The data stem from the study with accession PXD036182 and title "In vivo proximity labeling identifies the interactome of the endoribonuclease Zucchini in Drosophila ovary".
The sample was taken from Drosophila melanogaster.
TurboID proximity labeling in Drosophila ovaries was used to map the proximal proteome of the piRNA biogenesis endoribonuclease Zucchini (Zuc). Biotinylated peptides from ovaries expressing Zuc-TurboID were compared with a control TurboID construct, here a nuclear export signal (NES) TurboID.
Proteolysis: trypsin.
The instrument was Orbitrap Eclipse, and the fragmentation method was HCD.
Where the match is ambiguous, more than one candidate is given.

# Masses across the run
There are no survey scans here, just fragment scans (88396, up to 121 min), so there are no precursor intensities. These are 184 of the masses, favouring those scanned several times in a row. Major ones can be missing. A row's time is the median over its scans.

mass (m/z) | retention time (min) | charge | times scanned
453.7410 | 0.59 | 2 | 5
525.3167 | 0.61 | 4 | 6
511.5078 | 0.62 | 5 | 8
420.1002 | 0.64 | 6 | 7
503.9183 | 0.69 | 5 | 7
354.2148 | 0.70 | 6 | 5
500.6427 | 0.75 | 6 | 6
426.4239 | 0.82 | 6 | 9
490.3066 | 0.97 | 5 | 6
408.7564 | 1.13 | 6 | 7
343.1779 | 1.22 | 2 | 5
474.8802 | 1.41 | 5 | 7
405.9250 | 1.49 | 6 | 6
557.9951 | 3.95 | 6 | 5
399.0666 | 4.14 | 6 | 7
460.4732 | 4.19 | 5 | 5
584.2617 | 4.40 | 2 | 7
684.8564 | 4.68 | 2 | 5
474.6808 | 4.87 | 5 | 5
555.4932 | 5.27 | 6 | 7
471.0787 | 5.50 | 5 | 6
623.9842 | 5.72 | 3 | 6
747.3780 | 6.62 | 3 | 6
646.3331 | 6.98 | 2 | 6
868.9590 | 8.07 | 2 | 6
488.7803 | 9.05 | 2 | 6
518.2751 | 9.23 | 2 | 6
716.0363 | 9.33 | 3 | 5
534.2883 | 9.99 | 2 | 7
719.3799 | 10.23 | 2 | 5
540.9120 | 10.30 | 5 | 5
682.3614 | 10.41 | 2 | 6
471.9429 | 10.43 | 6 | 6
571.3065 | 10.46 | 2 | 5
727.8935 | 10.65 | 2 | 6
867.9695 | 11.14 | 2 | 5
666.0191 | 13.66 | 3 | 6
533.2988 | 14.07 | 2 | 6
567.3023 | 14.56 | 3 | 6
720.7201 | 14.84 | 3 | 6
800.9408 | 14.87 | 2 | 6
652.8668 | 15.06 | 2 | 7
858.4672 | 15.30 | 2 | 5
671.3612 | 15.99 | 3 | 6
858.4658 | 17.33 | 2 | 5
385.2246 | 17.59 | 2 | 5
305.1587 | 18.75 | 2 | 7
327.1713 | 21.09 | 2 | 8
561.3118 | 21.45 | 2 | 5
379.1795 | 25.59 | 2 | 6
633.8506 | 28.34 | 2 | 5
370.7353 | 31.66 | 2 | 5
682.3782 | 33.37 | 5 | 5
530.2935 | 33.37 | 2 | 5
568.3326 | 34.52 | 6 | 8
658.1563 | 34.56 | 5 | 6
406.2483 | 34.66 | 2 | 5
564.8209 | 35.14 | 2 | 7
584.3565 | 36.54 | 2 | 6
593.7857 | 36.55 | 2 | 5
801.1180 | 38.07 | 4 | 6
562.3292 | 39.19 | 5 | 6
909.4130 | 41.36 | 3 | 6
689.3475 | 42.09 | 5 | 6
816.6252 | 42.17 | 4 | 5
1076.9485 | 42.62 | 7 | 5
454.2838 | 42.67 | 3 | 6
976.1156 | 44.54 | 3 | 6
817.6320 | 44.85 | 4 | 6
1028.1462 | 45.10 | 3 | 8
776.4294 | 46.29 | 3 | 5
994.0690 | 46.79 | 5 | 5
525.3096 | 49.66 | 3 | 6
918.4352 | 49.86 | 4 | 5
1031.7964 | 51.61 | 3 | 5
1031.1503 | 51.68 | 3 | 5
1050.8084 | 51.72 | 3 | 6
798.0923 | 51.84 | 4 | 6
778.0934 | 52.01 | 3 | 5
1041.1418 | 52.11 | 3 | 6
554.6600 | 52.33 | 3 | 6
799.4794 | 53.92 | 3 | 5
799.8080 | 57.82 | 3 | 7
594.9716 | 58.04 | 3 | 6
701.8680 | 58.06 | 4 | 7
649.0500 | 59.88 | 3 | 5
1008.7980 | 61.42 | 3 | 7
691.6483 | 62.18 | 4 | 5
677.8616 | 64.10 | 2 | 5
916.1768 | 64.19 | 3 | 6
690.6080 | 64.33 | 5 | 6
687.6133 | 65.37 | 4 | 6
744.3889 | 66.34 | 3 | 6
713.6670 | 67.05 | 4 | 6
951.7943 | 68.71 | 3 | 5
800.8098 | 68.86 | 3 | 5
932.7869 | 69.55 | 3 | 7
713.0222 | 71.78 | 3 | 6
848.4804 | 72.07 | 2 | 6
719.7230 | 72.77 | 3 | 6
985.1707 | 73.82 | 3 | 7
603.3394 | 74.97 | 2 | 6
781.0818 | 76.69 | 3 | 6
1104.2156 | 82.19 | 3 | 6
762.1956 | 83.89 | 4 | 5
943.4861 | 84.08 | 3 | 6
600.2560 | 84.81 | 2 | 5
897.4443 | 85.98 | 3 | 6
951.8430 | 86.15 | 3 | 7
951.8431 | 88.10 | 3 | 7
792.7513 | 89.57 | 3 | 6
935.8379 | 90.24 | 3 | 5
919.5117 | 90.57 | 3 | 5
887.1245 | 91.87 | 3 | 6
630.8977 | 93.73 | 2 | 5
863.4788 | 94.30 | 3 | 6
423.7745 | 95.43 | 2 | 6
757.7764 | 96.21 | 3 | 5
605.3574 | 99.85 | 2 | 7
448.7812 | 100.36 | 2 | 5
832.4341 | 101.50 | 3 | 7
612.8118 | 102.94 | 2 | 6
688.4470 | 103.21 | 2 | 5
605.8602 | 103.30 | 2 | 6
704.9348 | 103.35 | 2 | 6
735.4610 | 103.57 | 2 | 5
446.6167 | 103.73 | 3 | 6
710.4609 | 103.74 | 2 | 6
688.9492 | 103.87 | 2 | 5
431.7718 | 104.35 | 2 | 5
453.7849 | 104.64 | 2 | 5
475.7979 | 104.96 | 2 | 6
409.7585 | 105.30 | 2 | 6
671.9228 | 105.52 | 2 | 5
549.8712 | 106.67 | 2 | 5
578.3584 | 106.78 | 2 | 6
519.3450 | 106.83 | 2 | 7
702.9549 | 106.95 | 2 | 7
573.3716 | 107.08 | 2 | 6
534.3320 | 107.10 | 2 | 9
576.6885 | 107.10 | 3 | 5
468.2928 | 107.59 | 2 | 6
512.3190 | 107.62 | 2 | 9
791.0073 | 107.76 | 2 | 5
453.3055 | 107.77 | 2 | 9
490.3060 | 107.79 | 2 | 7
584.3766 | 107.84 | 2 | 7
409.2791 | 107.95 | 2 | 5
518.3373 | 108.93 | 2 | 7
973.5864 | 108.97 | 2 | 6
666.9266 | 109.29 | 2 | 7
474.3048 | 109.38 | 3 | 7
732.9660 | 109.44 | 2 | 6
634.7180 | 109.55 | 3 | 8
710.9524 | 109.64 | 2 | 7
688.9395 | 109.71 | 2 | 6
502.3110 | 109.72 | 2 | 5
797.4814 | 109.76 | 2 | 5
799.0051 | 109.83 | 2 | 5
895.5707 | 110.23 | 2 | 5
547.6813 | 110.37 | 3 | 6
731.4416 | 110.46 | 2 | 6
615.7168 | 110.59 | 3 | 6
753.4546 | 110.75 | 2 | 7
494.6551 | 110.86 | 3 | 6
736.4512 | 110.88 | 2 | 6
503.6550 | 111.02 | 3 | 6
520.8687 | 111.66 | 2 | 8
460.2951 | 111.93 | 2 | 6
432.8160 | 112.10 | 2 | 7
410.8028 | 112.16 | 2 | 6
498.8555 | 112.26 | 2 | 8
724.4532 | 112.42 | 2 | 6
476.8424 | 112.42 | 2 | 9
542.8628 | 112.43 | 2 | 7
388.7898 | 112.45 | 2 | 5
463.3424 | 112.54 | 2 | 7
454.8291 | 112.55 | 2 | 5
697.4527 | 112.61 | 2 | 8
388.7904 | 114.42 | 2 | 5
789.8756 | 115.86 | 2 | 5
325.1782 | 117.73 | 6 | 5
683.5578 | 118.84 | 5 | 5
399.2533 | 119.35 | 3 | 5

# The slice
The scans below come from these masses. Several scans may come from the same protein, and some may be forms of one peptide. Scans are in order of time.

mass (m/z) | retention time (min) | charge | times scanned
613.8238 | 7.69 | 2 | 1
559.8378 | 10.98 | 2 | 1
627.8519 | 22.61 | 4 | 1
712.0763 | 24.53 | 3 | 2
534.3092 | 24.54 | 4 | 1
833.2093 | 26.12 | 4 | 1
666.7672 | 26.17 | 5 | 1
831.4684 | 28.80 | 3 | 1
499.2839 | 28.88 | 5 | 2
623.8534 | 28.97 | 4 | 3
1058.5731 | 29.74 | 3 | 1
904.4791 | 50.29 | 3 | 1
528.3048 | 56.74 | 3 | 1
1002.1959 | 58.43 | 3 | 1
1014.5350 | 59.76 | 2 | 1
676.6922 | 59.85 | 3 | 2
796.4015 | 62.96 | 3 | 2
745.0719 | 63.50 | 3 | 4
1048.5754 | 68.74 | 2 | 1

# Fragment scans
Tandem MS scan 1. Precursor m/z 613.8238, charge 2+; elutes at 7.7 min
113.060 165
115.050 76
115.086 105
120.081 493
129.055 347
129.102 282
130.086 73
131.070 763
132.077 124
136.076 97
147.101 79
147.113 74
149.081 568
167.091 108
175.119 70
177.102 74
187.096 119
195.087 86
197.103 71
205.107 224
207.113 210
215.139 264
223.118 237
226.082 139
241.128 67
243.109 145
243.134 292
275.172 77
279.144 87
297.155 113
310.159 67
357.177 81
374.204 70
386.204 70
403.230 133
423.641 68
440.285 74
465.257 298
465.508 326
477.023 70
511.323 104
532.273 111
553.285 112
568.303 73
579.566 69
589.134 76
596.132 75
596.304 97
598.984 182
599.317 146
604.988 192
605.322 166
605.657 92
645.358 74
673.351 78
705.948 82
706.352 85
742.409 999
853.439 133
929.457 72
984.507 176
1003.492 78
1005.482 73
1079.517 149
Ion assignments: 147.113 = y1 +K | 275.172 = y3 +GA | 403.230 = y4 +Q | 532.273 = y5 +E | 645.358 = y6 +L | 742.409 = y7 +P | 984.507 = y9 +NQ | 243.134 = b2 +LE | 357.177 = b3 +N | 129.102 = y1-H2O | 130.086 = y1-NH3 | 386.204 = y4-NH3 | 853.439 = y8-NH3 | 215.139 = a2 | 596.304 = internal PLEQGA
Top hit: LENQPLEQGAK (confidence 0.99)
Source protein: Vitellogenin-3 (Yp3, P06607)

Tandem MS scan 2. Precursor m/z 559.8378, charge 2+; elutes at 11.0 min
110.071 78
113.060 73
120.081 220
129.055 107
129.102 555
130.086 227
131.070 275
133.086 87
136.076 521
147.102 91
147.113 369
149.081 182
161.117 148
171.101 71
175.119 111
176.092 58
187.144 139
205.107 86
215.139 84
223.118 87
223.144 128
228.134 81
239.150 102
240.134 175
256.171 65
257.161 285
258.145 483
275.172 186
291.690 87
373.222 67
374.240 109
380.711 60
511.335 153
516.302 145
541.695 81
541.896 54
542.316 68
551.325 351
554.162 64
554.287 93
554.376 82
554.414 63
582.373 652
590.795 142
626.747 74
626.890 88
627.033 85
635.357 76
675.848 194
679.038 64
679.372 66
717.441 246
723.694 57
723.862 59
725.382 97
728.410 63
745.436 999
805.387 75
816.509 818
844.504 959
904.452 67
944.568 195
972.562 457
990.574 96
Ion assignments: 147.113 = y1 +K | 275.172 = y2 +Q | 374.240 = y3 +V | 511.335 = b4 | 256.171 = b4^2+ | 582.373 = b5 +A | 291.690 = b5^2+ | 745.436 = b6 +Y | 373.222 = b6^2+ | 844.504 = b7 +V | 972.562 = b8 +Q | 129.102 = y1-H2O | 130.086 = y1-NH3 | 257.161 = y2-H2O | 258.145 = y2-NH3 | 728.410 = b6-NH3 | 554.376 = a5 | 717.441 = a6 | 816.509 = a7 | 944.568 = a8 | 551.325 = precursor-NH3^2+ | 228.134 = internal VQ | 136.076 = imm. Y
Top hit: RLIQAYVQK (confidence 0.99)
Source protein: Vitellogenin-3 (Yp3, P06607)

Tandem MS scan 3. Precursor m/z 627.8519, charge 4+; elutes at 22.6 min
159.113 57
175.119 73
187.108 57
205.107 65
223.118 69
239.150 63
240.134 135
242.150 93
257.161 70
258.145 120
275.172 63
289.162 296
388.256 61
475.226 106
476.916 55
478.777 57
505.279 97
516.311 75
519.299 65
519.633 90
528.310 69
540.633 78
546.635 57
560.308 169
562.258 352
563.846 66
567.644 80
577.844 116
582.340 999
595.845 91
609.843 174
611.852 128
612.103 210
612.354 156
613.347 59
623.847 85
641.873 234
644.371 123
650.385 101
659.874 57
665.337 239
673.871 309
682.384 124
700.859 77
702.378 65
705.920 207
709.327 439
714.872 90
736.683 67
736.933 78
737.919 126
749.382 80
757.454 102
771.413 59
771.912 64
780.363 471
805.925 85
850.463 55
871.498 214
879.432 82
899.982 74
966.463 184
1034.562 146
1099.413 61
Ion assignments: 275.172 = y2 +QK | 388.256 = y3 +L | 516.311 = y4 +Q | 871.498 = y7 +NLQ | 1034.562 = y8 +Y | 644.371 = b5 | 757.454 = b6 +I | 478.777 = b8^2+ +QA | 560.308 = b9^2+ +Y | 609.843 = b10^2+ +V | 673.871 = b11^2+ +Q | 737.919 = b12^2+ +K | 546.635 = b13^3+ +Y | 257.161 = y2-H2O | 258.145 = y2-NH3 | 611.852 = precursor-CH4SO^4+ | 612.103 = precursor-CH4SO^4+ iso1 | 612.354 = precursor-CH4SO^4+ iso2
Top hit: AM(ox)RRLIQAYVQKYNLQQLQK (confidence 0.99)
Source protein: Vitellogenin-3 (Yp3, P06607)
Another precursor seems to contribute: TTRRFEGHTKDVLSVAFSADNR, charge 4, m/z 627.57; its peaks: 175.119 = y1 | 289.162 = y2 | 475.226 = y4 | 562.258 = y5 | 709.327 = y6 | 780.363 = y7 | 879.432 = y8 | 966.463 = y9

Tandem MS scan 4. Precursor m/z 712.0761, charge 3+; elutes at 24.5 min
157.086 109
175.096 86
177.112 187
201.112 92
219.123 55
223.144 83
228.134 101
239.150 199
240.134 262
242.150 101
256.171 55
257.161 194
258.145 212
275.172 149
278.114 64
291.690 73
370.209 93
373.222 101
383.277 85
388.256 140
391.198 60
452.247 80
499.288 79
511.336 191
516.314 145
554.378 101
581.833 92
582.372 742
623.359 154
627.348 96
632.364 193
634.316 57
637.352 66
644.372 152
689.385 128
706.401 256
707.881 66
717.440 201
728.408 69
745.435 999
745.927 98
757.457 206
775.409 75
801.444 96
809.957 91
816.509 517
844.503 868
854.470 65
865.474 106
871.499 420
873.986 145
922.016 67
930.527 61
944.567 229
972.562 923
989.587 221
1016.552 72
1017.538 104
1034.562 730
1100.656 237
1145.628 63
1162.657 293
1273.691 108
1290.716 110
Compared with scan 2, the neutral mass is about 1015.55 Da heavier. Recurring here: that scan's b4^2+, b5, b5^2+, b6, b6^2+, b7, b8 and y2. Moved by the same mass: scan 2's y1 to 1162.657 (y9 here).
Ion assignments: 275.172 = y2 +QK | 388.256 = y3 +L | 516.314 = y4 +Q | 644.372 = y5 +Q | 757.457 = y6 +L | 871.499 = y7 +N | 1034.562 = y8 +Y | 1162.657 = y9 +K | 581.833 = y9^2+ | 1290.716 = y10 +Q | 383.277 = b3 +RLI | 511.336 = b4 +Q | 256.171 = b4^2+ | 582.372 = b5 +A | 291.690 = b5^2+ | 745.435 = b6 +Y | 373.222 = b6^2+ | 844.503 = b7 +V | 972.562 = b8 +Q | 1100.656 = b9 +K | 632.364 = b10^2+ +Y | 689.385 = b11^2+ +N | 745.927 = b12^2+ +L | 809.957 = b13^2+ +Q | 873.986 = b14^2+ +Q | 930.527 = b15^2+ +L | 257.161 = y2-H2O | 258.145 = y2-NH3 | 499.288 = y4-NH3 | 627.348 = y5-NH3 | 854.470 = y7-NH3 | 1017.538 = y8-NH3 | 1145.628 = y9-NH3 | 1273.691 = y10-NH3 | 637.352 = y10-NH3^2+ | 728.408 = b6-NH3 | 623.359 = b10-H2O^2+ | 801.444 = b13-NH3^2+ | 865.474 = b14-NH3^2+ | 922.016 = b15-NH3^2+ | 554.378 = a5 | 717.440 = a6 | 816.509 = a7 | 944.567 = a8 | 706.401 = precursor-NH3^3+ | 228.134 = internal VQ | 242.150 = internal IQ | 278.114 = internal YN | 370.209 = internal LQQ | 391.198 = internal YVQ
Top hit: RLIQAYVQKYNLQQLQK (confidence 0.99)
Source protein: Vitellogenin-3 (Yp3, P06607)

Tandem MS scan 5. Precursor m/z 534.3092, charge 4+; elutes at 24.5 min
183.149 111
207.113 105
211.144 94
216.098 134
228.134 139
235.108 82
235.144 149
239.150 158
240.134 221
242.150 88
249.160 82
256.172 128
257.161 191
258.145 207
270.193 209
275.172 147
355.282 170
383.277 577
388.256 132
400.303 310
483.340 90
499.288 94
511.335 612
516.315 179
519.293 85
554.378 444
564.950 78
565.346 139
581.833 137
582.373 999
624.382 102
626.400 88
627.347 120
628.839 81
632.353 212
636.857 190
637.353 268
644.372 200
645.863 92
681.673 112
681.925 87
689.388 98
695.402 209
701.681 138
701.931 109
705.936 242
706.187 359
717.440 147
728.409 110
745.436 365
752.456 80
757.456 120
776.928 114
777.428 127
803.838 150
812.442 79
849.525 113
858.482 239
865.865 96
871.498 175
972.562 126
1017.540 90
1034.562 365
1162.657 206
The same neutral mass as scan 4, in a different charge state and at about the same time. Recurring here: scan 4's y3, y4, y5, y6, y7, y8, y9 and y9^2+.
Ion assignments: 275.172 = y2 +QK | 388.256 = y3 +L | 516.315 = y4 +Q | 644.372 = y5 +Q | 757.456 = y6 +L | 871.498 = y7 +N | 1034.562 = y8 +Y | 1162.657 = y9 +K | 581.833 = y9^2+ | 645.863 = y10^2+ +Q | 695.402 = y11^2+ +V | 776.928 = y12^2+ +Y | 812.442 = y13^2+ +A | 270.193 = b2 +RL | 383.277 = b3 +I | 511.335 = b4 +Q | 256.172 = b4^2+ | 582.373 = b5 +A | 745.436 = b6 +Y | 972.562 = b8 +VQ | 689.388 = b11^2+ +KYN | 257.161 = y2-H2O | 258.145 = y2-NH3 | 499.288 = y4-NH3 | 627.347 = y5-NH3 | 1017.540 = y8-NH3 | 637.353 = y10-NH3^2+ | 565.346 = b5-NH3 | 728.409 = b6-NH3 | 355.282 = a3 | 483.340 = a4 | 554.378 = a5 | 717.440 = a6 | 207.113 = internal AY-CO | 228.134 = internal VQ | 235.108 = internal AY | 242.150 = internal IQ | 519.293 = internal YVQK | 777.428 = y12^2+ iso1
Top hit: RLIQAYVQKYNLQQLQK (confidence 0.99)
Source protein: Vitellogenin-3 (Yp3, P06607)

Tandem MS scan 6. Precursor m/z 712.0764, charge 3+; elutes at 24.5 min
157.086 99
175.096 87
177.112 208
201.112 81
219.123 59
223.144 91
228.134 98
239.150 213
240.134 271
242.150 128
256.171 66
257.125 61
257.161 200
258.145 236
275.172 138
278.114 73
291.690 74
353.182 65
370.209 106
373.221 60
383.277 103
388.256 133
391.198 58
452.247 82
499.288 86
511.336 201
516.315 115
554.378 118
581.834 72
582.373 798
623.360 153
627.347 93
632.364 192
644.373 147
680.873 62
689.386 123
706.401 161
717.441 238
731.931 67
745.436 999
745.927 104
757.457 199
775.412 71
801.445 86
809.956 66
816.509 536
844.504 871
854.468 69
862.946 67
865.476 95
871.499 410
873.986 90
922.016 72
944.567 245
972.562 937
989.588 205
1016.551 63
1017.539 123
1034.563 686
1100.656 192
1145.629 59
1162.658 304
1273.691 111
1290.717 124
Same neutral mass as scan 5, in a different charge state and at about the same time. Shared peaks include scan 5's y3, y4, y5, y6, y7, y8, y9 and y9^2+.
Ion assignments: 275.172 = y2 +QK | 388.256 = y3 +L | 516.315 = y4 +Q | 644.373 = y5 +Q | 757.457 = y6 +L | 871.499 = y7 +N | 1034.563 = y8 +Y | 1162.658 = y9 +K | 581.834 = y9^2+ | 1290.717 = y10 +Q | 383.277 = b3 +RLI | 511.336 = b4 +Q | 256.171 = b4^2+ | 582.373 = b5 +A | 291.690 = b5^2+ | 745.436 = b6 +Y | 373.221 = b6^2+ | 844.504 = b7 +V | 972.562 = b8 +Q | 1100.656 = b9 +K | 632.364 = b10^2+ +Y | 689.386 = b11^2+ +N | 745.927 = b12^2+ +L | 809.956 = b13^2+ +Q | 873.986 = b14^2+ +Q | 257.161 = y2-H2O | 258.145 = y2-NH3 | 499.288 = y4-NH3 | 627.347 = y5-NH3 | 854.468 = y7-NH3 | 1017.539 = y8-NH3 | 1145.629 = y9-NH3 | 1273.691 = y10-NH3 | 623.360 = b10-H2O^2+ | 680.873 = b11-NH3^2+ | 801.445 = b13-NH3^2+ | 865.476 = b14-NH3^2+ | 922.016 = b15-NH3^2+ | 554.378 = a5 | 717.441 = a6 | 816.509 = a7 | 944.567 = a8 | 706.401 = precursor-NH3^3+ | 228.134 = internal VQ | 242.150 = internal IQ | 257.125 = internal QQ | 278.114 = internal YN | 370.209 = internal LQQ | 391.198 = internal YVQ
Top hit: RLIQAYVQKYNLQQLQK (confidence 0.99)
Source protein: Vitellogenin-3 (Yp3, P06607)

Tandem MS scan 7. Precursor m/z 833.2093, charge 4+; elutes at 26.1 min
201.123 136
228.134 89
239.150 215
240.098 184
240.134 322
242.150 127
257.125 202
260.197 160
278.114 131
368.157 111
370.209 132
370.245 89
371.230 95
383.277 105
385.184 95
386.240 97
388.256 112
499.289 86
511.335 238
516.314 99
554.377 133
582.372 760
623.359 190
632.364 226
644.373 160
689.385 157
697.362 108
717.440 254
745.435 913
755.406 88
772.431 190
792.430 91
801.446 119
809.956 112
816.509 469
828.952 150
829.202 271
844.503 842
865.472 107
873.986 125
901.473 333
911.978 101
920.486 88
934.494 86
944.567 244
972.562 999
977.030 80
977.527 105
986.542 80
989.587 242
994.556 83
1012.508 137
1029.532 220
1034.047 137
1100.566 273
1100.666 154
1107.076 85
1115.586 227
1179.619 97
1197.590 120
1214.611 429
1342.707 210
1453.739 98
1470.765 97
Against scan 5, this peptide measures about 1195.60 Da heavier. Shared peaks include scan 5's b3, b4, b5, b6, b8 and b11^2+. Moved by the same mass, divided by the ion's charge: scan 5's y2 to 1470.765 (y12 here), y9^2+ to 1179.619 (y19^2+ here).
Ion assignments: 260.197 = y2 +LK | 388.256 = y3 +Q | 516.314 = y4 +Q | 644.373 = y5 +Q | 772.431 = y6 +Q | 901.473 = y7 +E | 1029.532 = y8 +Q | 1100.566 = y9 +A | 1214.611 = y10 +N | 1342.707 = y11 +K | 1470.765 = y12 +Q | 792.430 = y13^2+ +L | 920.486 = y15^2+ +QQ | 977.030 = y16^2+ +L | 1034.047 = y17^2+ +N | 1115.586 = y18^2+ +Y | 1179.619 = y19^2+ +K | 383.277 = b3 +RLI | 511.335 = b4 +Q | 582.372 = b5 +A | 745.435 = b6 +Y | 844.503 = b7 +V | 972.562 = b8 +Q | 1100.666 = b9 +K | 632.364 = b10^2+ +Y | 689.385 = b11^2+ +N | 809.956 = b13^2+ +LQ | 873.986 = b14^2+ +Q | 994.556 = b16^2+ +LQ | 370.245 = y3-H2O | 371.230 = y3-NH3 | 499.289 = y4-NH3 | 755.406 = y6-NH3 | 1012.508 = y8-NH3 | 1197.590 = y10-NH3 | 1453.739 = y12-NH3 | 911.978 = y15-NH3^2+ | 1107.076 = y18-NH3^2+ | 623.359 = b10-H2O^2+ | 801.446 = b13-NH3^2+ | 865.472 = b14-NH3^2+ | 554.377 = a5 | 717.440 = a6 | 816.509 = a7 | 944.567 = a8 | 828.952 = precursor-NH3^4+ | 228.134 = internal VQ | 242.150 = internal IQ | 257.125 = internal QQ | 278.114 = internal YN | 370.209 = internal LQQ | 385.184 = internal QQQ | 829.202 = precursor-NH3^4+ iso1 | 977.527 = y16^2+ iso1
Top hit: RLIQAYVQKYNLQQLQKNAQEQQQQLK (confidence 0.99)
Source protein: Vitellogenin-3 (Yp3, P06607)

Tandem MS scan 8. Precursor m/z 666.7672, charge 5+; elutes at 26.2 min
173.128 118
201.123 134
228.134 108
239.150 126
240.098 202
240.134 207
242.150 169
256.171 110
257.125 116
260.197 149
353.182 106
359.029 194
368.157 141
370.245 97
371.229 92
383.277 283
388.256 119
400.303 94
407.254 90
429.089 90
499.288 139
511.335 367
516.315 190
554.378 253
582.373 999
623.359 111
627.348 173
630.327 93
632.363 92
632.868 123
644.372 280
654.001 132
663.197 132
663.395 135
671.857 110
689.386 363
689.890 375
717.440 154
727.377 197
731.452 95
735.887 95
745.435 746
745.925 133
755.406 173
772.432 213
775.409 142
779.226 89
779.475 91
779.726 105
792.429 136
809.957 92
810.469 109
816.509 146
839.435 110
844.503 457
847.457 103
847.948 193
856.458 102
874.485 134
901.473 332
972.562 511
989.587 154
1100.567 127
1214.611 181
The same neutral mass as scan 7, at another charge and at about the same time. The peaks in common include scan 7's y3, y4, y5, y6, y7, y9, y10 and y13^2+.
Ion assignments: 260.197 = y2 +LK | 388.256 = y3 +Q | 516.315 = y4 +Q | 644.372 = y5 +Q | 772.432 = y6 +Q | 901.473 = y7 +E | 1100.567 = y9 +AQ | 1214.611 = y10 +N | 671.857 = y11^2+ +K | 735.887 = y12^2+ +Q | 792.429 = y13^2+ +L | 856.458 = y14^2+ +Q | 383.277 = b3 +RLI | 511.335 = b4 +Q | 256.171 = b4^2+ | 582.373 = b5 +A | 745.435 = b6 +Y | 844.503 = b7 +V | 972.562 = b8 +Q | 632.363 = b10^2+ +KY | 689.386 = b11^2+ +N | 745.925 = b12^2+ +L | 809.957 = b13^2+ +Q | 370.245 = y3-H2O | 371.229 = y3-NH3 | 499.288 = y4-NH3 | 627.348 = y5-NH3 | 755.406 = y6-NH3 | 727.377 = y12-NH3^2+ | 847.457 = y14-H2O^2+ | 847.948 = y14-NH3^2+ | 623.359 = b10-H2O^2+ | 554.378 = a5 | 717.440 = a6 | 816.509 = a7 | 228.134 = internal VQ | 242.150 = internal IQ | 257.125 = internal QQ | 632.868 = b10^2+ iso1 | 689.890 = b11^2+ iso1
Top hit: RLIQAYVQKYNLQQLQKNAQEQQQQLK (confidence 0.99)
Source protein: Vitellogenin-3 (Yp3, P06607)

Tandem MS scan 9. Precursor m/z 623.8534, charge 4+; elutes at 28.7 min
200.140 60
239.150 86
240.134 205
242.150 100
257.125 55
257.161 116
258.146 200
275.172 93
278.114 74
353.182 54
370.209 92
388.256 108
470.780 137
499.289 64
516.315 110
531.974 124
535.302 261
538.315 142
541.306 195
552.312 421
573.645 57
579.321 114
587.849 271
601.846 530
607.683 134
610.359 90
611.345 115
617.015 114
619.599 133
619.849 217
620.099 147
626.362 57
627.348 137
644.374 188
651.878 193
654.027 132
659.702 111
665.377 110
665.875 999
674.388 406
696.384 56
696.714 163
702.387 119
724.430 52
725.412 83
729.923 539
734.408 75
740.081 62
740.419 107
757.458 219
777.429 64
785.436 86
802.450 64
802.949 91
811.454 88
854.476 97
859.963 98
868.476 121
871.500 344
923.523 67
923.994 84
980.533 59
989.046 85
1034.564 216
Compared with scan 3, the neutral mass is about 15.99 Da lighter. The peaks in common include that scan's y2, y3, y4, y7 and y8. Moved by the same mass, divided by the ion's charge: scan 3's b8^2+ to 470.780, b9^2+ to 552.312, b10^2+ to 601.846, b11^2+ to 665.875, b12^2+ to 729.923.
Ion assignments: 275.172 = y2 +QK | 388.256 = y3 +L | 516.315 = y4 +Q | 644.374 = y5 +Q | 757.458 = y6 +L | 871.500 = y7 +N | 1034.564 = y8 +Y | 258.146 = b4^2+ | 470.780 = b8^2+ | 552.312 = b9^2+ +Y | 601.846 = b10^2+ +V | 665.875 = b11^2+ +Q | 729.923 = b12^2+ +K | 811.454 = b13^2+ +Y | 541.306 = b13^3+ | 868.476 = b14^2+ +N | 579.321 = b14^3+ | 617.015 = b15^3+ +L | 989.046 = b16^2+ +Q | 659.702 = b16^3+ | 702.387 = b17^3+ +Q | 740.081 = b18^3+ +L | 257.161 = y2-H2O | 499.289 = y4-NH3 | 627.348 = y5-NH3 | 854.476 = y7-NH3 | 610.359 = b5-H2O | 611.345 = b5-NH3 | 724.430 = b6-NH3 | 923.523 = b8-NH3 | 802.450 = b13-H2O^2+ | 802.949 = b13-NH3^2+ | 859.963 = b14-NH3^2+ | 980.533 = b16-NH3^2+ | 619.599 = precursor-NH3^4+ | 242.150 = internal IQ | 257.125 = internal QQ | 278.114 = internal YN | 370.209 = internal LQQ | 619.849 = precursor-NH3^4+ iso1 | 620.099 = precursor-NH3^4+ iso2 | 740.419 = b18^3+ iso1
Top hit: AMRRLIQAYVQKYNLQQLQK (confidence 0.99)
Source protein: Vitellogenin-3 (Yp3, P06607)

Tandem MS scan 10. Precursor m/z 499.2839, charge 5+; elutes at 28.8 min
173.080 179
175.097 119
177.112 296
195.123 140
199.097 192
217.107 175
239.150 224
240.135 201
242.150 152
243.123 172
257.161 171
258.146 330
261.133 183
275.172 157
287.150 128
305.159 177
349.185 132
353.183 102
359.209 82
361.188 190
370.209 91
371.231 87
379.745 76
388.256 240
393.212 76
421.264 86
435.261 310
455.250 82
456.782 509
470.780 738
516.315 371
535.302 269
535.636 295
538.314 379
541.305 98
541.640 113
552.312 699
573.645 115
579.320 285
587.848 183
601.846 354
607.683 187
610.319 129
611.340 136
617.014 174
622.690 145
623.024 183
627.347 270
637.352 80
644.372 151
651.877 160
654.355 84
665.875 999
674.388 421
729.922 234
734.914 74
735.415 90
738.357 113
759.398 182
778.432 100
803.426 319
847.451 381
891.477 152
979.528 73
Same neutral mass as scan 9, at another charge and at about the same time. Recurring here: scan 9's b12^2+, b13^3+, b14^3+, b15^3+, y2, y3, y4 and y5.
Ion assignments: 275.172 = y2 +QK | 388.256 = y3 +L | 516.315 = y4 +Q | 644.372 = y5 +Q | 258.146 = b4^2+ | 371.231 = b6^2+ +LI | 435.261 = b7^2+ +Q | 470.780 = b8^2+ +A | 552.312 = b9^2+ +Y | 601.846 = b10^2+ +V | 665.875 = b11^2+ +Q | 729.922 = b12^2+ +K | 541.305 = b13^3+ +Y | 579.320 = b14^3+ +N | 617.014 = b15^3+ +L | 257.161 = y2-H2O | 627.347 = y5-NH3 | 637.352 = y10-NH3^2+ | 611.340 = b5-NH3 | 242.150 = internal IQ | 370.209 = internal LQQ | 541.640 = b13^3+ iso1
Top hit: AMRRLIQAYVQKYNLQQLQK (confidence 0.99)
Source protein: Vitellogenin-3 (Yp3, P06607)

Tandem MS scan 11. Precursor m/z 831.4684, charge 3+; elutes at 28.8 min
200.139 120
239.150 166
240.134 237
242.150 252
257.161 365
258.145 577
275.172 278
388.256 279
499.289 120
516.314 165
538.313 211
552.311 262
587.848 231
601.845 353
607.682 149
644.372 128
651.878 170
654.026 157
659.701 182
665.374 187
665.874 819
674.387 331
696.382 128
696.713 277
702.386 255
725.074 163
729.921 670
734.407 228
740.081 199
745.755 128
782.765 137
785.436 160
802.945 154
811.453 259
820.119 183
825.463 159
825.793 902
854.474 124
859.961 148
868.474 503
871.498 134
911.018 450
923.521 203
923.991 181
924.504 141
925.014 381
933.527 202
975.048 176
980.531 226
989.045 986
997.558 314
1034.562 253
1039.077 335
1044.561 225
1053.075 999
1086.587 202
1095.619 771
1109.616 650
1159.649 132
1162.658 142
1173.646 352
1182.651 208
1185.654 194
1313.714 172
Same neutral mass as scan 10, in a different charge state and at about the same time. Recurring here: scan 10's b9^2+, b10^2+, b11^2+, b12^2+, y2, y3, y4 and y5.
Ion assignments: 275.172 = y2 +QK | 388.256 = y3 +L | 516.314 = y4 +Q | 644.372 = y5 +Q | 871.498 = y7 +NL | 1034.562 = y8 +Y | 1162.658 = y9 +K | 258.145 = b4^2+ | 552.311 = b9^2+ | 601.845 = b10^2+ +V | 665.874 = b11^2+ +Q | 729.921 = b12^2+ +K | 811.453 = b13^2+ +Y | 868.474 = b14^2+ +N | 925.014 = b15^2+ +L | 989.045 = b16^2+ +Q | 1053.075 = b17^2+ +Q | 1109.616 = b18^2+ +L | 1173.646 = b19^2+ +Q | 257.161 = y2-H2O | 499.289 = y4-NH3 | 854.474 = y7-NH3 | 924.504 = y15-NH3^2+ | 923.521 = b8-NH3 | 1086.587 = b9-NH3 | 1185.654 = b10-NH3 | 1313.714 = b11-NH3 | 802.945 = b13-NH3^2+ | 859.961 = b14-NH3^2+ | 980.531 = b16-NH3^2+ | 1044.561 = b17-NH3^2+ | 825.463 = precursor-H2O^3+ | 825.793 = precursor-NH3^3+ | 242.150 = internal IQ
Top hit: AMRRLIQAYVQKYNLQQLQK (confidence 0.99)
Source protein: Vitellogenin-3 (Yp3, P06607)

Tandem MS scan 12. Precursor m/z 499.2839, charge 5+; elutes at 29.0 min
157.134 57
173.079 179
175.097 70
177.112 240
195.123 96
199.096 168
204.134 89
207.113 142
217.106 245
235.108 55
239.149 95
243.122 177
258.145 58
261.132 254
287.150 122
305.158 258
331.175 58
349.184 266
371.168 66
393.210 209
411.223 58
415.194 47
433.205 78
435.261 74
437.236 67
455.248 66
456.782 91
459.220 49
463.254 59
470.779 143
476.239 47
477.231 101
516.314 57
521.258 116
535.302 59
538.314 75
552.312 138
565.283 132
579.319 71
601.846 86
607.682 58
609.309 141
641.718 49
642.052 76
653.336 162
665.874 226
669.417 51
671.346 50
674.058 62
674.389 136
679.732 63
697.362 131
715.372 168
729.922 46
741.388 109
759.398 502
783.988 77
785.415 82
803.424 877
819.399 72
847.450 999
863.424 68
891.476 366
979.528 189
Same precursor as scan 10 and at about the same time. Shared peaks include that scan's b7^2+, b8^2+, b9^2+, b10^2+, b11^2+, b12^2+, b14^3+ and y4.
Ion assignments: 516.314 = y4 | 258.145 = b4^2+ | 435.261 = b7^2+ +LIQ | 470.779 = b8^2+ +A | 552.312 = b9^2+ +Y | 601.846 = b10^2+ +V | 665.874 = b11^2+ +Q | 729.922 = b12^2+ +K | 579.319 = b14^3+ +YN
Top hit: AMRRLIQAYVQKYNLQQLQK (confidence 0.90)
Source protein: Vitellogenin-3 (Yp3, P06607)

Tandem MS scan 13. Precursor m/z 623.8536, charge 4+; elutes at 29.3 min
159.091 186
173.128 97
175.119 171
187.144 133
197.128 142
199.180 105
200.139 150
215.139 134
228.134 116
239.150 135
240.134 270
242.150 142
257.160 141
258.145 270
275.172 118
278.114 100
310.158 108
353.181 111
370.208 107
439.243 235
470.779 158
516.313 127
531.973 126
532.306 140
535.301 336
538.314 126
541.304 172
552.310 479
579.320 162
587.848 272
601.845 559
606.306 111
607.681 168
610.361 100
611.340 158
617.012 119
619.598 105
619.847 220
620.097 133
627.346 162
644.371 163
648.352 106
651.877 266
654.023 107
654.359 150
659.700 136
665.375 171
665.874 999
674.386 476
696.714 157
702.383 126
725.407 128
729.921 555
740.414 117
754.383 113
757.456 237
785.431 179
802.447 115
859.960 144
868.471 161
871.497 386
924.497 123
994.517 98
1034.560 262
The same precursor as scan 9. The peaks in common include that scan's b16^3+, b17^3+, y2, y4, y5, y6, y7 and y8.
Ion assignments: 275.172 = y2 +QK | 516.313 = y4 +QL | 644.371 = y5 +Q | 757.456 = y6 +L | 871.497 = y7 +N | 1034.560 = y8 +Y | 258.145 = b4^2+ | 470.779 = b8^2+ | 552.310 = b9^2+ +Y | 601.845 = b10^2+ +V | 665.874 = b11^2+ +Q | 729.921 = b12^2+ +K | 541.304 = b13^3+ +Y | 868.471 = b14^2+ +N | 579.320 = b14^3+ | 617.012 = b15^3+ +L | 659.700 = b16^3+ +Q | 702.383 = b17^3+ +Q | 257.160 = y2-H2O | 627.346 = y5-NH3 | 924.497 = y15-NH3^2+ | 610.361 = b5-H2O | 611.340 = b5-NH3 | 802.447 = b13-H2O^2+ | 859.960 = b14-NH3^2+ | 619.598 = precursor-NH3^4+ | 200.139 = internal VQ-CO | 228.134 = internal VQ | 242.150 = internal IQ | 278.114 = internal YN | 370.208 = internal LQQ | 619.847 = precursor-NH3^4+ iso1 | 620.097 = precursor-NH3^4+ iso2
Top hit: AMRRLIQAYVQKYNLQQLQK (confidence 0.99)
Source protein: Vitellogenin-3 (Yp3, P06607)

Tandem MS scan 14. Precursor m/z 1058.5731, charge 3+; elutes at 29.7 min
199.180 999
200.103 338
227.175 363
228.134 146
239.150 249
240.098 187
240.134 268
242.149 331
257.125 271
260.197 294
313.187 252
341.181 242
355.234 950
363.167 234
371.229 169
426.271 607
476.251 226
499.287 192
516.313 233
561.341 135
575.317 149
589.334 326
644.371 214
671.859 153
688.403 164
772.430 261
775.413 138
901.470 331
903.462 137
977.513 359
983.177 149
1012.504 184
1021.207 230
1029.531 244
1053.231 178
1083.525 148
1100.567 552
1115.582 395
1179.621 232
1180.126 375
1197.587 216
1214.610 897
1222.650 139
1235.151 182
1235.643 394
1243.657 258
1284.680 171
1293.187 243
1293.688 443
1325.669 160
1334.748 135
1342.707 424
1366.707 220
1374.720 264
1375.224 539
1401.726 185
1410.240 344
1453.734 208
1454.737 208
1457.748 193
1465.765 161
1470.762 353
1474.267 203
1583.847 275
Relative to scan 8, the neutral mass is about 156.10 Da lighter. The peaks in common include that scan's y2, y4, y5, y6, y7, y9, y10 and y11^2+. Moved by the same mass: scan 8's b3 to 227.175 (b2 here), b4 to 355.234 (b3 here), b5 to 426.271 (b4 here), b6 to 589.334 (b5 here), b7 to 688.403 (b6 here).
Ion assignments: 260.197 = y2 +LK | 516.313 = y4 +QQ | 644.371 = y5 +Q | 772.430 = y6 +Q | 901.470 = y7 +E | 1029.531 = y8 +Q | 1100.567 = y9 +A | 1214.610 = y10 +N | 1342.707 = y11 +K | 671.859 = y11^2+ | 1470.762 = y12 +Q | 1583.847 = y13 +L | 1115.582 = y18^2+ | 1179.621 = y19^2+ +K | 1243.657 = y20^2+ +Q | 1293.187 = y21^2+ +V | 1374.720 = y22^2+ +Y | 1410.240 = y23^2+ +A | 1474.267 = y24^2+ +Q | 983.177 = y24^3+ | 227.175 = b2 +LI | 355.234 = b3 +Q | 426.271 = b4 +A | 589.334 = b5 +Y | 688.403 = b6 +V | 1334.748 = b11 | 1457.748 = b24^2+ | 371.229 = y3-NH3 | 499.287 = y4-NH3 | 1012.504 = y8-NH3 | 1197.587 = y10-NH3 | 1325.669 = y11-NH3 | 1453.734 = y12-NH3 | 1235.151 = y20-NH3^2+ | 1284.680 = y21-NH3^2+ | 1401.726 = y23-NH3^2+ | 1465.765 = y24-NH3^2+ | 199.180 = a2 | 561.341 = a5 | 200.103 = internal QA | 228.134 = internal VQ | 242.149 = internal IQ | 257.125 = internal QQ | 313.187 = internal IQA | 363.167 = internal QAY | 476.251 = internal IQAY | 1180.126 = y19^2+ iso1 | 1235.643 = y20-NH3^2+ iso1 | 1293.688 = y21^2+ iso1 | 1375.224 = y22^2+ iso1 | 1454.737 = y12-NH3 iso1
Top hit: LIQAYVQKYNLQQLQKNAQEQQQQLK (confidence 0.99)
Source protein: Vitellogenin-3 (Yp3, P06607)

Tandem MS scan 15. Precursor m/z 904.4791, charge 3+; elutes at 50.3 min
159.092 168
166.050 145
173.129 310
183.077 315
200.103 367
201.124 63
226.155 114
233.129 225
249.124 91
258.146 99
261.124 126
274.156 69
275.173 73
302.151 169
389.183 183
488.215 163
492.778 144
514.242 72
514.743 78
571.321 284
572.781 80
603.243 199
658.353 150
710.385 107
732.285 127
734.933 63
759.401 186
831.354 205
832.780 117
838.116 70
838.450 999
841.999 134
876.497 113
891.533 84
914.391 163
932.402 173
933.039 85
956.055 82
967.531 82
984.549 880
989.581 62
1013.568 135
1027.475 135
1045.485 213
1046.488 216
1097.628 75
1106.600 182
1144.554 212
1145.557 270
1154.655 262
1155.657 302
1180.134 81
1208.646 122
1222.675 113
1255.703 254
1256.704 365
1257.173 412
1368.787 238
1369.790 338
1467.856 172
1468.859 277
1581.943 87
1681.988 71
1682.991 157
Ion assignments: 275.173 = y2 +QK | 571.321 = y5 +PAQ | 658.353 = y6 +S | 759.401 = y7 +T | 984.549 = y9 +PK | 492.778 = y9^2+ | 1097.628 = y10 +L | 1154.655 = y11 +G | 1255.703 = y12 +T | 1368.787 = y13 +L | 1467.856 = y14 +V | 1681.988 = y16 +TI | 838.116 = y24^3+ | 200.103 = b2 +AQ | 258.146 = y2-NH3 | 967.531 = y9-NH3 | 183.077 = b2-NH3 | 302.151 = internal PGF | 488.215 = internal PGFGE | 603.243 = internal PGFGED | 1155.657 = y11 iso1 | 1256.704 = y12 iso1 | 1369.790 = y13 iso1 | 1468.859 = y14 iso1
Top hit: AQPGFGEDEVTIVLTGLPKTSPAQQK (confidence 0.90)
Source protein: Vitellogenin-3 (Yp3, P06607)

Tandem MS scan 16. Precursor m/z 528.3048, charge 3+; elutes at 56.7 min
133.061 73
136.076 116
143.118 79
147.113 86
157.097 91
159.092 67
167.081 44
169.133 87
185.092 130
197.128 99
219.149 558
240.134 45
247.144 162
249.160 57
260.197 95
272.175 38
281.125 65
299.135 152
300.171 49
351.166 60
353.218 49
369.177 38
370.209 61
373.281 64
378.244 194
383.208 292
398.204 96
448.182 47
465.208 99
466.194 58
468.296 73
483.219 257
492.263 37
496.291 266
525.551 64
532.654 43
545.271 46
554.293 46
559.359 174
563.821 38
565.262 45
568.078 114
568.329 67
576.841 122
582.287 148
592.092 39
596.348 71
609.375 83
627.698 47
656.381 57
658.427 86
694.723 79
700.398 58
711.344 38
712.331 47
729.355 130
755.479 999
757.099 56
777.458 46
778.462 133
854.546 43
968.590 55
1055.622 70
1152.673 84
Ion assignments: 147.113 = y1 +K | 260.197 = y2 +I | 373.281 = y3 +I | 559.359 = y4 +W | 658.427 = y5 +V | 755.479 = y6 +P | 378.244 = y6^2+ | 854.546 = y7 +V | 968.590 = y8 +N | 1055.622 = y9 +S | 1152.673 = y10 +P | 576.841 = y10^2+ | 247.144 = b2 +FV | 729.355 = b7 | 568.329 = y10-NH3^2+ | 711.344 = b7-H2O | 712.331 = b7-NH3 | 219.149 = a2 | 157.097 = internal PS-CO | 167.081 = internal PS-H2O | 169.133 = internal VP-CO | 185.092 = internal PS | 197.128 = internal VP | 272.175 = internal WI-CO | 281.125 = internal PSN-H2O | 299.135 = internal PSN | 300.171 = internal WI | 369.177 = internal PSPS | 383.208 = internal PVW | 398.204 = internal PSNV | 483.219 = internal PSPSN | 496.291 = internal PVWI | 582.287 = internal PSPSNV | 609.375 = internal PVWII | 159.092 = imm. W
Top hit: FVPSPSNVPVWIIK (confidence 0.99)
Source protein: Vitellogenin-3 (Yp3, P06607)

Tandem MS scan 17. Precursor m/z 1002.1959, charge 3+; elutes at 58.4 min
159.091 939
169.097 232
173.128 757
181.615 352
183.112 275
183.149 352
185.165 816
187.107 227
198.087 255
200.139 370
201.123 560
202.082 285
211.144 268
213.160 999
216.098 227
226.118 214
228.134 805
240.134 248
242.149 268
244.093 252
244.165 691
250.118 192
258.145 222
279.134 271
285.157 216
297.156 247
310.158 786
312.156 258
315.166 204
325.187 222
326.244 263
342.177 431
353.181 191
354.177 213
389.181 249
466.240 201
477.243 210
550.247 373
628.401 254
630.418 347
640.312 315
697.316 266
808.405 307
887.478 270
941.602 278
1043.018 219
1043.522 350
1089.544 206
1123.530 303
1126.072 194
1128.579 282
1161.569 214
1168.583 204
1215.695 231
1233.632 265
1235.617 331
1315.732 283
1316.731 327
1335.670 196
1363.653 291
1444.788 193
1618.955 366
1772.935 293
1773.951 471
Ion assignments: 244.165 = y2 +PK | 628.401 = y6 | 941.602 = y9 +TIV | 228.134 = b2 +LN | 342.177 = b3 +N | 200.139 = a2
Top hit: LNNYVETAKAQPGFGEDEVTIVLTGLPK as its M+1 isotope (confidence 0.60); else other (confidence 0.40)
Source protein: Vitellogenin-3 (Yp3, P06607), if the peptide is right

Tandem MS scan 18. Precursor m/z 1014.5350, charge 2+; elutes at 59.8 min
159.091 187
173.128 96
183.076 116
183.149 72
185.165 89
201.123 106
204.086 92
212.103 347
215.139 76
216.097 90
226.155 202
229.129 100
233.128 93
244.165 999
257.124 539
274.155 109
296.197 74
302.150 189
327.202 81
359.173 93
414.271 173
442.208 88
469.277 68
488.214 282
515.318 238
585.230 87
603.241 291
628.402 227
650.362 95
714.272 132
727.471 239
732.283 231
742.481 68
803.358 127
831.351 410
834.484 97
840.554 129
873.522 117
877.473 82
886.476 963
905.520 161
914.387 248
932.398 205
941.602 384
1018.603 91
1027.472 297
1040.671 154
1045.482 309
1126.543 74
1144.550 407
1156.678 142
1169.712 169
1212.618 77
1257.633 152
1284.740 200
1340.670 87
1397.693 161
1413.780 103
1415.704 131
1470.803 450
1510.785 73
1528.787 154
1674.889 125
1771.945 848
Ion assignments: 244.165 = y2 +PK | 414.271 = y4 +GL | 515.318 = y5 +T | 628.402 = y6 +L | 727.471 = y7 +V | 840.554 = y8 +I | 941.602 = y9 +T | 1040.671 = y10 +V | 1169.712 = y11 +E | 1284.740 = y12 +D | 1413.780 = y13 +E | 1470.803 = y14 +G | 1674.889 = y16 +GF | 1771.945 = y17 +P | 886.476 = y17^2+ | 257.124 = b2 +(cam)-AQ | 226.155 = y2-H2O | 877.473 = y17-H2O^2+ | 229.129 = a2 | 173.128 = internal VT-CO | 201.123 = internal VT | 215.139 = internal TI | 302.150 = internal PGF | 359.173 = internal PGFG | 488.214 = internal PGFGE | 603.241 = internal PGFGED
Top hit: (cam)-AQPGFGEDEVTIVLTGLPK (confidence 0.70); else other (confidence 0.30)
Source protein: Vitellogenin-3 (Yp3, P06607), if the peptide is right

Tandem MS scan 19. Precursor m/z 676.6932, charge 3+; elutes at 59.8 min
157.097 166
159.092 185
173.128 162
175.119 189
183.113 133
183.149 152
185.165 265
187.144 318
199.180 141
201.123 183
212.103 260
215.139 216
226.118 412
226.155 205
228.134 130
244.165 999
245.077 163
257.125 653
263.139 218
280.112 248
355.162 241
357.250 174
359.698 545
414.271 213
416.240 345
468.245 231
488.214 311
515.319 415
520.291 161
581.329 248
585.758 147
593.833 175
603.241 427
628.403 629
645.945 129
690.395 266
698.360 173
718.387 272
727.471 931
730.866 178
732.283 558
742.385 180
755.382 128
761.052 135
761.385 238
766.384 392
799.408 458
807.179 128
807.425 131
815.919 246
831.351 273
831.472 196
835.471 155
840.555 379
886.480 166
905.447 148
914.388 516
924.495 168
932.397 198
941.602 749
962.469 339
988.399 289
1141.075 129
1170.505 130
Ion assignments: 244.165 = y2 +PK | 357.250 = y3 +L | 414.271 = y4 +G | 515.319 = y5 +T | 628.403 = y6 +L | 727.471 = y7 +V | 840.555 = y8 +I | 941.602 = y9 +T | 886.480 = y17^2+ | 257.125 = b2 +(cam)-AQ | 988.399 = b9 | 226.155 = y2-H2O | 1170.505 = b11-H2O | 488.214 = internal PGFGE | 603.241 = internal PGFGED
Top hit: (cam)-AQPGFGEDEVTIVLTGLPK (confidence 0.65); else other (confidence 0.35)
Source protein: Vitellogenin-3 (Yp3, P06607), if the peptide is right

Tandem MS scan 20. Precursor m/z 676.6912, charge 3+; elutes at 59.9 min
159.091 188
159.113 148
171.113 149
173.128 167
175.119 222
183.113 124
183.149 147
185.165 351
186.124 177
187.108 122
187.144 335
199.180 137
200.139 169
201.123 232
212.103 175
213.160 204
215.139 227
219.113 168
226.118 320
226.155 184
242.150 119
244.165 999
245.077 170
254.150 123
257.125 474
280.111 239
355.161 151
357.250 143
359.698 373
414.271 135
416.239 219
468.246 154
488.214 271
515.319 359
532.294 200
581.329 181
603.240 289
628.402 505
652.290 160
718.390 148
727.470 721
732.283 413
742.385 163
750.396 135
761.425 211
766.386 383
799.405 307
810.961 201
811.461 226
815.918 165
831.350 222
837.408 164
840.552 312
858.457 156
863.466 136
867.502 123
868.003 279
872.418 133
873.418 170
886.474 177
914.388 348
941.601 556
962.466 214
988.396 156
Ion assignments: 244.165 = y2 +PK | 357.250 = y3 +L | 414.271 = y4 +G | 515.319 = y5 +T | 628.402 = y6 +L | 727.470 = y7 +V | 840.552 = y8 +I | 941.601 = y9 +T | 886.474 = y17^2+ | 257.125 = b2 +(cam)-AQ | 988.396 = b9 | 226.155 = y2-H2O | 488.214 = internal PGFGE | 603.240 = internal PGFGED
Top hit: (cam)-AQPGFGEDEVTIVLTGLPK (confidence 0.70); else other (confidence 0.30)
Source protein: Vitellogenin-3 (Yp3, P06607), if the peptide is right

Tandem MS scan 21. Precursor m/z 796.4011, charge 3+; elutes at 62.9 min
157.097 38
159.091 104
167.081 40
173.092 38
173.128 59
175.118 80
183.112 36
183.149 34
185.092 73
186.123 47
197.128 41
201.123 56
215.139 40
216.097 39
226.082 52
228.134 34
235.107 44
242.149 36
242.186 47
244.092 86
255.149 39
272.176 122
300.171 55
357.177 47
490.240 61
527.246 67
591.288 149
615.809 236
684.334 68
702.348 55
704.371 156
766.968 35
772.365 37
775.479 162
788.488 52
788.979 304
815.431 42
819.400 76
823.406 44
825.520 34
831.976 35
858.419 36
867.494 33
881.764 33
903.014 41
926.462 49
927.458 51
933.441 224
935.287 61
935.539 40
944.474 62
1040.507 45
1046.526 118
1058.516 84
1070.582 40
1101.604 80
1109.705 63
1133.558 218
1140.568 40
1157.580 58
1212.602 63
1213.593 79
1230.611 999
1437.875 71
Ion assignments: 175.118 = y1 +R | 490.240 = y3 +WE | 591.288 = y4 +T | 704.371 = y5 +I | 819.400 = y6 +D | 933.441 = y7 +N | 1046.526 = y8 +L | 1133.558 = y9 +S | 1230.611 = y10 +P | 615.809 = y10^2+ | 300.171 = b2 +WL | 702.348 = b6 | 815.431 = b7 +L | 944.474 = b8 +E | 1058.516 = b9 +N | 1157.580 = b10 +V | 1212.602 = y10-H2O | 1213.593 = y10-NH3 | 684.334 = b6-H2O | 926.462 = b8-H2O | 1040.507 = b9-H2O | 272.176 = a2 | 157.097 = internal PS-CO | 167.081 = internal PS-H2O | 173.092 = internal TA | 173.128 = internal SL-CO | 183.112 = internal SL-H2O | 185.092 = internal PS | 197.128 = internal VP | 201.123 = internal SL | 215.139 = internal LT | 216.097 = internal EN-CO | 226.082 = internal EN-H2O | 228.134 = internal LN | 244.092 = internal EN | 357.177 = internal LEN | 527.246 = internal PSLND | 159.091 = imm. W | 927.458 = b8-H2O iso1
Top hit: WLTATELENVPSLNDITWER (confidence 0.99)
Source protein: Vitellogenin-3 (Yp3, P06607)

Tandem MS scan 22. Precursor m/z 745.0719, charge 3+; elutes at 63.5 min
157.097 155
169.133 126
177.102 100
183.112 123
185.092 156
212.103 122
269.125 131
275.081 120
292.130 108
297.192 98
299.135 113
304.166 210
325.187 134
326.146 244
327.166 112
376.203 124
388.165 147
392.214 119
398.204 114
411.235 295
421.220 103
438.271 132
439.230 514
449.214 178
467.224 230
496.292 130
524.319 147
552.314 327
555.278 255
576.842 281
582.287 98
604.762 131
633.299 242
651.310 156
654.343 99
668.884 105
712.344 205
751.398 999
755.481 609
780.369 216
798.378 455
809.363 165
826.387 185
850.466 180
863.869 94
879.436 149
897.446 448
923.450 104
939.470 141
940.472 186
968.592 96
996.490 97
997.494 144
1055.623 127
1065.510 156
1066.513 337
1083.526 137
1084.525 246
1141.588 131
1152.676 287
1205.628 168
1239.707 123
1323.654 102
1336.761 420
Relative to scan 16, this peptide measures about 650.30 Da heavier. The peaks in common include scan 16's y6, y8, y9, y10 and y10^2+. Moved by the same mass: scan 16's b2 to 897.446 (b8 here).
Ion assignments: 755.481 = y6 | 968.592 = y8 +NV | 1055.623 = y9 +S | 1152.676 = y10 +P | 576.842 = y10^2+ | 1239.707 = y11 +S | 1336.761 = y12 +P | 668.884 = y12^2+ | 467.224 = b4 | 651.310 = b6 +PS | 798.378 = b7 +F | 897.446 = b8 +V | 449.214 = b4-H2O | 633.299 = b6-H2O | 780.369 = b7-H2O | 879.436 = b8-H2O | 439.230 = a4 | 299.135 = internal PSN | 398.204 = internal PSNV | 496.292 = internal PVWI | 582.287 = internal PSPSNV
Top hit: HDLTPSFVPSPSNVPVWIIK (confidence 0.90)
Source protein: Vitellogenin-3 (Yp3, P06607)

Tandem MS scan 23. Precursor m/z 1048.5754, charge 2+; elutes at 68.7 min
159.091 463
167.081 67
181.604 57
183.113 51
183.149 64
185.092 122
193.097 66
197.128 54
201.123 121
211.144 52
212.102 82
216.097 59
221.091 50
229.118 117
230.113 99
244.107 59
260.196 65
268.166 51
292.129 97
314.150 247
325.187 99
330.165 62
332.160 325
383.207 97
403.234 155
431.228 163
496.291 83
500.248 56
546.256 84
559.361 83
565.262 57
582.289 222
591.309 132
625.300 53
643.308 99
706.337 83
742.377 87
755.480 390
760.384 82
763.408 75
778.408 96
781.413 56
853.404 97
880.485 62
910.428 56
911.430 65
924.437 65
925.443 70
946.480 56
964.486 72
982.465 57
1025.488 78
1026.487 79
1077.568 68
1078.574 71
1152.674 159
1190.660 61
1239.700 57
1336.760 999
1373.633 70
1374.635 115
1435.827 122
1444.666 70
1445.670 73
Compared with scan 22, the neutral mass is about 137.06 Da lighter. Shared peaks include scan 22's y6, y10, y11 and y12. Shifted by that mass: that scan's b4 to 330.165 (b3 here), b8 to 760.384 (b7 here).
Ion assignments: 260.196 = y2 +IK | 559.361 = y4 +WI | 755.480 = y6 +PV | 1152.674 = y10 | 1239.700 = y11 +S | 1336.760 = y12 +P | 1435.827 = y13 +V | 229.118 = b2 +DL | 330.165 = b3 +T | 760.384 = b7 | 643.308 = b6-H2O | 742.377 = b7-H2O | 201.123 = a2 | 314.150 = internal PSF-H2O | 332.160 = internal PSF | 383.207 = internal PVW | 431.228 = internal PSFV | 496.291 = internal PVWI | 582.289 = internal PSPSNV | 159.091 = imm. W
Top hit: DLTPSFVPSPSNVPVWIIK (confidence 0.99)
Source protein: Vitellogenin-3 (Yp3, P06607)

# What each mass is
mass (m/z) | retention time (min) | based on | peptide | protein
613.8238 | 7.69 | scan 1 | LENQPLEQGAK | Yp3
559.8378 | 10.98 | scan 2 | RLIQAYVQK | Yp3
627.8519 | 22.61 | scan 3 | AM(ox)RRLIQAYVQKYNLQQLQK | Yp3
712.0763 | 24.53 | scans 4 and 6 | RLIQAYVQKYNLQQLQK | Yp3
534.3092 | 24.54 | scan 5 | RLIQAYVQKYNLQQLQK | Yp3
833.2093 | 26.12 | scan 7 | RLIQAYVQKYNLQQLQKNAQEQQQQLK | Yp3
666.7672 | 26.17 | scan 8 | RLIQAYVQKYNLQQLQKNAQEQQQQLK | Yp3
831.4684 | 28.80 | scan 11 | AMRRLIQAYVQKYNLQQLQK | Yp3
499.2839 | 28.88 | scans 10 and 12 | AMRRLIQAYVQKYNLQQLQK | Yp3
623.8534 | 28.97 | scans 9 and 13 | AMRRLIQAYVQKYNLQQLQK | Yp3
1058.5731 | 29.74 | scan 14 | LIQAYVQKYNLQQLQKNAQEQQQQLK | Yp3
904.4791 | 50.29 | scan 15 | AQPGFGEDEVTIVLTGLPKTSPAQQK | Yp3
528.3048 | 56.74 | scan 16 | FVPSPSNVPVWIIK | Yp3
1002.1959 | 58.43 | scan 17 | LNNYVETAKAQPGFGEDEVTIVLTGLPK as its M+1 isotope (uncertain) | Yp3, if the peptide is right
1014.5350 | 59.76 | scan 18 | (cam)-AQPGFGEDEVTIVLTGLPK (uncertain) | Yp3, if the peptide is right
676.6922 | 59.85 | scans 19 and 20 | (cam)-AQPGFGEDEVTIVLTGLPK (uncertain) | Yp3, if the peptide is right
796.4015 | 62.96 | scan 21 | WLTATELENVPSLNDITWER | Yp3
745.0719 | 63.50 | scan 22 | HDLTPSFVPSPSNVPVWIIK | Yp3
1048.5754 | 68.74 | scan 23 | DLTPSFVPSPSNVPVWIIK | Yp3

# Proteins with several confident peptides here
- Scans 1, 2, 3, 4, 5, 6, 7, 8, 9, 10, 11, 12, 13, 14, 15, 16, 21, 22 and 23: 11 peptides of Vitellogenin-3 (Yp3, P06607). These scans cover residues 33-63, 76-95 and 114-169 of its 420 residues. Scans 17, 18, 19 and 20 may belong here too.